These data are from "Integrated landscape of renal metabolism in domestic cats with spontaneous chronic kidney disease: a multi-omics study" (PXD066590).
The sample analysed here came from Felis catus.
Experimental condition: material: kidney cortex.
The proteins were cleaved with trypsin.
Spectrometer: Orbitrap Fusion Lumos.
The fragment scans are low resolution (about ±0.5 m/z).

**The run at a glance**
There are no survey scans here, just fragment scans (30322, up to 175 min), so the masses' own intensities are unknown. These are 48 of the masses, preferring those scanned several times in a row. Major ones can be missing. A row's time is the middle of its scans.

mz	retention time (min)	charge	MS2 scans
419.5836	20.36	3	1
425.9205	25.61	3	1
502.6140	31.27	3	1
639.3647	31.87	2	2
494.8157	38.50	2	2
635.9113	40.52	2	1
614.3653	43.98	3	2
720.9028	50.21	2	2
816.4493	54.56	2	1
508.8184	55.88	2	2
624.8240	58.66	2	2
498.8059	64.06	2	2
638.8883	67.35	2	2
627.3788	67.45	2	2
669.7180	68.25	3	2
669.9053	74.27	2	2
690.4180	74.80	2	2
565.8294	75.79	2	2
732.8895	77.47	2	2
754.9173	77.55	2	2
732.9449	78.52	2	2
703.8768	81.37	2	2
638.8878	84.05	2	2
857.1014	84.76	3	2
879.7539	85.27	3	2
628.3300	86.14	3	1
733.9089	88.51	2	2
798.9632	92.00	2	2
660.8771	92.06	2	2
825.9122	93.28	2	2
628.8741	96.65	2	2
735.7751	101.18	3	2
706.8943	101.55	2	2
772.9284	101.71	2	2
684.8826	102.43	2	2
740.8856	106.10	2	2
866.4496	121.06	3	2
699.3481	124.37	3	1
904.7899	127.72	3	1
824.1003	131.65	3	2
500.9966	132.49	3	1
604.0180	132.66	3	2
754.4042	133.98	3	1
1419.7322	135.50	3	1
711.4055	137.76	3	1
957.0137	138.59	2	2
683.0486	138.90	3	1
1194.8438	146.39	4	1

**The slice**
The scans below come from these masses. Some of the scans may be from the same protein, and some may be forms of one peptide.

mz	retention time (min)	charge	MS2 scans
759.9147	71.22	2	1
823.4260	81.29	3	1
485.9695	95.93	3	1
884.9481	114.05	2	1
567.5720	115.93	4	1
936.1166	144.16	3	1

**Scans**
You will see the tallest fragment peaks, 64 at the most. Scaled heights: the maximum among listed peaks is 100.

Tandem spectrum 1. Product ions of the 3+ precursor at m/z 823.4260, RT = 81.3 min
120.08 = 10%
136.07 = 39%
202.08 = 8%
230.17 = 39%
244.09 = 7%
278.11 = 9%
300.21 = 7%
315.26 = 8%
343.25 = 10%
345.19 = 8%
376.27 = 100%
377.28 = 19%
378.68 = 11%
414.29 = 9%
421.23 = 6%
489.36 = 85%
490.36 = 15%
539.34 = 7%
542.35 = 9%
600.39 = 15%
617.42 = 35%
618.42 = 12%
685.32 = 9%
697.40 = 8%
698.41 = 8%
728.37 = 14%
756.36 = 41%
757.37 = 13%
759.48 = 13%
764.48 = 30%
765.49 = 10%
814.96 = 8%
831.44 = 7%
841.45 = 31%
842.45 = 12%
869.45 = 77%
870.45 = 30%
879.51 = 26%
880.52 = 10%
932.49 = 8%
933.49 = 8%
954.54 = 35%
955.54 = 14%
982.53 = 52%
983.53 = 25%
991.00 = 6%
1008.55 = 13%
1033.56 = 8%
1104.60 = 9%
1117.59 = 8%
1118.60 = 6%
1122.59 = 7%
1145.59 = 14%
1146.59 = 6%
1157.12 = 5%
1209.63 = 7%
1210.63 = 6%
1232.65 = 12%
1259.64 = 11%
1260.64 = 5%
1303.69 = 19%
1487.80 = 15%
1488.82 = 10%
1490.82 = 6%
Ranking: {"[TMT6plex]-DRVRALGIVHADGDC[Carbamidomethyl]SGLGDR": "40%", "something unlisted": "60%"}
Source protein: CNH domain-containing protein (VPS39, A0ABI7YVF3), if the peptide is right
Fragment matches: 764.48 -> y7; 879.51 -> y8; 1122.59 -> y11; 1259.64 -> y12; 345.19 -> b1; 600.39 -> b3; 756.36 -> b4; 378.68 -> b4 2+; 414.29 -> b5 2+; 1209.63 -> b9; 1033.56 -> y10-H2O; 757.37 -> b4 isotope; 765.49 -> y7 isotope; 880.52 -> y8 isotope; 1210.63 -> b9 isotope; 1260.64 -> y12 isotope

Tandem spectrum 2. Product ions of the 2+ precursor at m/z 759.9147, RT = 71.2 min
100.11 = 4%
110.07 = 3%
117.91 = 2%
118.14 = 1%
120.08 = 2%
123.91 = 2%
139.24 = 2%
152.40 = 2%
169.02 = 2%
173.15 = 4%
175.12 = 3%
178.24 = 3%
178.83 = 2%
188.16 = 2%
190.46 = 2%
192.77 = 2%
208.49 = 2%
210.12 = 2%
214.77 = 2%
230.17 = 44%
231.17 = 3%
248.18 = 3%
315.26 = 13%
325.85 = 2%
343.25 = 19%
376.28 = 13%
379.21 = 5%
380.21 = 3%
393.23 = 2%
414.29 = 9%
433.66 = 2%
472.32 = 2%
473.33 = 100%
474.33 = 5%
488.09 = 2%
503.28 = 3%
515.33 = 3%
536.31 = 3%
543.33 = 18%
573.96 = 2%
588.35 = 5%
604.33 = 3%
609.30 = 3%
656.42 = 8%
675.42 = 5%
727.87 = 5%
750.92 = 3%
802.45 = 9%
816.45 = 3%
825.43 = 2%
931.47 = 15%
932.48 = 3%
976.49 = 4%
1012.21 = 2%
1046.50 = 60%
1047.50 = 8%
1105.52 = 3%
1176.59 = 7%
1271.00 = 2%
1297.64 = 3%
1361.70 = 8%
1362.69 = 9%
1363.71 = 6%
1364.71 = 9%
Ranking: {"[TMT6plex]-SPELC[Carbamidomethyl]ETPK[TMT6plex]": "98%"}
Source protein: ZBR-type domain-containing protein (FBXO43, A0ABI7Y442)
Fragment matches: 376.28 -> y1; 473.33 -> y2; 976.49 -> y6; 1105.52 -> y7; 414.29 -> b2; 543.33 -> b3; 656.42 -> b4; 816.45 -> b5; 1046.50 -> b7; 343.25 -> y4-H2O 2+; 515.33 -> a3; 750.92 -> parent-H2O 2+; 474.33 -> y2 isotope; 1047.50 -> b7 isotope

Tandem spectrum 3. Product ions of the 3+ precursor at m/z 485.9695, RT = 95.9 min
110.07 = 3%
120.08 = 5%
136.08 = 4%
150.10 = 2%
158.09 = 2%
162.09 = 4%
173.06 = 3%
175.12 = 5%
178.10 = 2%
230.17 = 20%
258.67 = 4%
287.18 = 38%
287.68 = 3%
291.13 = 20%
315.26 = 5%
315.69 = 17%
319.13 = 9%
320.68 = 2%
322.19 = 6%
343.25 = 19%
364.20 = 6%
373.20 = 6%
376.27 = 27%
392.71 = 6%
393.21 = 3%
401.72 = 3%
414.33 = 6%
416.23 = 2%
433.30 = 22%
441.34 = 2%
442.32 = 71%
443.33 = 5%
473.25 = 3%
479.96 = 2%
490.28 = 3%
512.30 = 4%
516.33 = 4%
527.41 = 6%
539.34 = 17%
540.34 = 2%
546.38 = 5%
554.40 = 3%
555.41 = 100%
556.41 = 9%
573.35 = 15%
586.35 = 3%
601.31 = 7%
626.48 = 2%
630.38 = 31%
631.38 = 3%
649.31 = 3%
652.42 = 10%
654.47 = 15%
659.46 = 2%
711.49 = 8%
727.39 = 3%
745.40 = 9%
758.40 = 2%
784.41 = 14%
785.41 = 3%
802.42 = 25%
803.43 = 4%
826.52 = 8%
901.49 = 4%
Ranking: {"[TMT6plex]-SVRVLVAVGNGR": "65%", "something unlisted": "35%"}
Source protein: Small ribosomal subunit protein uS5m (A0ABI7XX25), if the peptide is right
Fragment matches: 175.12 -> y1; 573.35 -> y6; 287.18 -> y6 2+; 416.23 -> b2; 784.41 -> b5; 442.32 -> b6 2+; 527.41 -> b8 2+; 554.40 -> b3-H2O; 654.47 -> b4-NH3; 433.30 -> b6-H2O 2+; 555.41 -> b3-NH3 or b9 2+

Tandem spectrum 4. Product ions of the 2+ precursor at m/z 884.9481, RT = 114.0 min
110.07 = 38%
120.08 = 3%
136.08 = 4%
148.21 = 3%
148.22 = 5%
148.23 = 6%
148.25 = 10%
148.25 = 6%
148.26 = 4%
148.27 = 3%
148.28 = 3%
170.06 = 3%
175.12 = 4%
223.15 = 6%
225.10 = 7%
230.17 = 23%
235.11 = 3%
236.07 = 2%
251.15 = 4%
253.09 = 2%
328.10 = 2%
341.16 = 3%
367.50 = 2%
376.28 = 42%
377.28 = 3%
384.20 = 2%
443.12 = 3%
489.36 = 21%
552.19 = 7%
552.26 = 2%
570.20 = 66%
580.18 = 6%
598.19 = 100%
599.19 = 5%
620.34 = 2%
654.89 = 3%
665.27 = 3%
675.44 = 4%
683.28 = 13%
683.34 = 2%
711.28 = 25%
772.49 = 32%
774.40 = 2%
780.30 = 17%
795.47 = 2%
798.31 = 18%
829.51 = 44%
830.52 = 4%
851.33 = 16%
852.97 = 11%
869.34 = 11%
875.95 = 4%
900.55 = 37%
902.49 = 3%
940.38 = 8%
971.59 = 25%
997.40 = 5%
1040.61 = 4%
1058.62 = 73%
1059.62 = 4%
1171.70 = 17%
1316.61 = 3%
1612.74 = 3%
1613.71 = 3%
Ranking: {"[TMT6plex]-GRGPGGGDGGGSPDLGAR": "90%"}
Source protein: RING-type E3 ubiquitin transferase (TRIM36, A0ABI7Z792)
Fragment matches: 175.12 -> y1; 772.49 -> y8; 829.51 -> y9; 1058.62 -> y12; 711.28 -> b6; 940.38 -> b9; 997.40 -> b10; 798.31 -> b17 2+; 869.34 -> y10-NH3; 1040.61 -> y12-H2O; 683.28 -> a6; 875.95 -> parent-H2O 2+; 830.52 -> y9 isotope; 1059.62 -> y12 isotope

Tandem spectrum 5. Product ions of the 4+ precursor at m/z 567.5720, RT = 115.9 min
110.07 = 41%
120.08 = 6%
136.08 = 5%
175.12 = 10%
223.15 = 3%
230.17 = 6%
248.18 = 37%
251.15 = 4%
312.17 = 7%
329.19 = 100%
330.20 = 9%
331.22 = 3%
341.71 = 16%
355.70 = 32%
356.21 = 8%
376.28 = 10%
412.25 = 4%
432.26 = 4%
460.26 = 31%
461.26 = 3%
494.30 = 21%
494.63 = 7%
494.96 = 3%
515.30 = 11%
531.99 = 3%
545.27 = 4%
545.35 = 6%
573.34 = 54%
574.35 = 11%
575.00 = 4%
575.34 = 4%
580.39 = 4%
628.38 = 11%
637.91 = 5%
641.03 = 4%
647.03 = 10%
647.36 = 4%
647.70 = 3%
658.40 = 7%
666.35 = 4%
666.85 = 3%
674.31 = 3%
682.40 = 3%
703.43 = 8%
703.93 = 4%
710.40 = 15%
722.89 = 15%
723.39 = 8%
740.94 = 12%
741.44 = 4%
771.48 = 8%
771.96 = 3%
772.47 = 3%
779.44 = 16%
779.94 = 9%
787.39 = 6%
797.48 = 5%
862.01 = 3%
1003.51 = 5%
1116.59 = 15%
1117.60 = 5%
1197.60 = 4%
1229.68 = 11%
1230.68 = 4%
Ranking: {"[TMT6plex]-TDPNSRIC[Carbamidomethyl]GHLLVGAAK[TMT6plex]": "90%"}
Source protein: Coiled-coil domain containing 171 (CCDC171, A0ABI7XSP1)
Fragment matches: 376.28 -> y1; 674.31 -> y5; 787.39 -> y6; 329.19 -> b4 2+; 740.94 -> b11 2+; 494.30 -> b11 3+; 515.30 -> a3; 110.07 -> imm(H)

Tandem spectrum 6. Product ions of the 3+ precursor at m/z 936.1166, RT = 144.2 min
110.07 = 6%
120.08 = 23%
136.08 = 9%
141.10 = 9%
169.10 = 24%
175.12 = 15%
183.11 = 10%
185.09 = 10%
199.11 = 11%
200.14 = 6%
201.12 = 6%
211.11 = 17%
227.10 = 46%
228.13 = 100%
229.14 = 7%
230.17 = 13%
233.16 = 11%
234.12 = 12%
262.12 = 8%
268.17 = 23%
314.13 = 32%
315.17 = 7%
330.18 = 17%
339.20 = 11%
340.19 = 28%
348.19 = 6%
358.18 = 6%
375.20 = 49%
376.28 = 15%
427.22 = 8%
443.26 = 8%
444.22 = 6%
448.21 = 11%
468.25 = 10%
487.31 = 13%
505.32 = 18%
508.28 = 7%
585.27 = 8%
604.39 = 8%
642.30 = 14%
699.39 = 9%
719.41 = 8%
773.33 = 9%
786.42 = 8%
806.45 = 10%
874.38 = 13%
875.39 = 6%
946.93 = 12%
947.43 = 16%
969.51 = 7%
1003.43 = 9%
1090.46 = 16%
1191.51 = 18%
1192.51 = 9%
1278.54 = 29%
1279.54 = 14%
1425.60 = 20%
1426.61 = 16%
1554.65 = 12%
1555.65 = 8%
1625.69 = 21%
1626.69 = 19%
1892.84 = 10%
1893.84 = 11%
Ranking: {"[TMT6plex]-AEGM[Oxidation]TAGTEVMNLPLASSPPPSC[Carbamidomethyl]SR picked at isotope +1": "30%", "[TMT6plex]-EEERMVEM[Oxidation]FLEYQNQIC[Carbamidomethyl]RR picked at isotope +1": "20%", "something unlisted": "50%"}
Source protein: Coatomer subunit gamma (COPG1, A0ABI7WWC1), if the peptide is right
Fragment matches under the best match: 175.12 -> y1; 262.12 -> y2; 487.31 -> b3; 806.45 -> b6; 719.41 -> b12 2+; 1003.43 -> b18 2+

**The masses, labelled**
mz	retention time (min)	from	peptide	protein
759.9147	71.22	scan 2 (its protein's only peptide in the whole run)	[TMT6plex]-SPELC[Carbamidomethyl]ETPK[TMT6plex]	FBXO43 (rests on one peptide)
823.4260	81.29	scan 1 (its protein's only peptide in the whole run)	[TMT6plex]-DRVRALGIVHADGDC[Carbamidomethyl]SGLGDR (only a guess)	VPS39, if the peptide is right (rests on one peptide)
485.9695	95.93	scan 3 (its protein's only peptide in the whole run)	[TMT6plex]-SVRVLVAVGNGR (uncertain)	Small ribosomal subunit protein uS5m (A0ABI7XX25), if the peptide is right (rests on one peptide)
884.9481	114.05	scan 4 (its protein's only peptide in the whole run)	[TMT6plex]-GRGPGGGDGGGSPDLGAR	TRIM36 (rests on one peptide)
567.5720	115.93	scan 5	[TMT6plex]-TDPNSRIC[Carbamidomethyl]GHLLVGAAK[TMT6plex]	CCDC171
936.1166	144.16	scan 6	[TMT6plex]-AEGM[Oxidation]TAGTEVMNLPLASSPPPSC[Carbamidomethyl]SR picked at isotope +1 (only a guess)	COPG1, if the peptide is right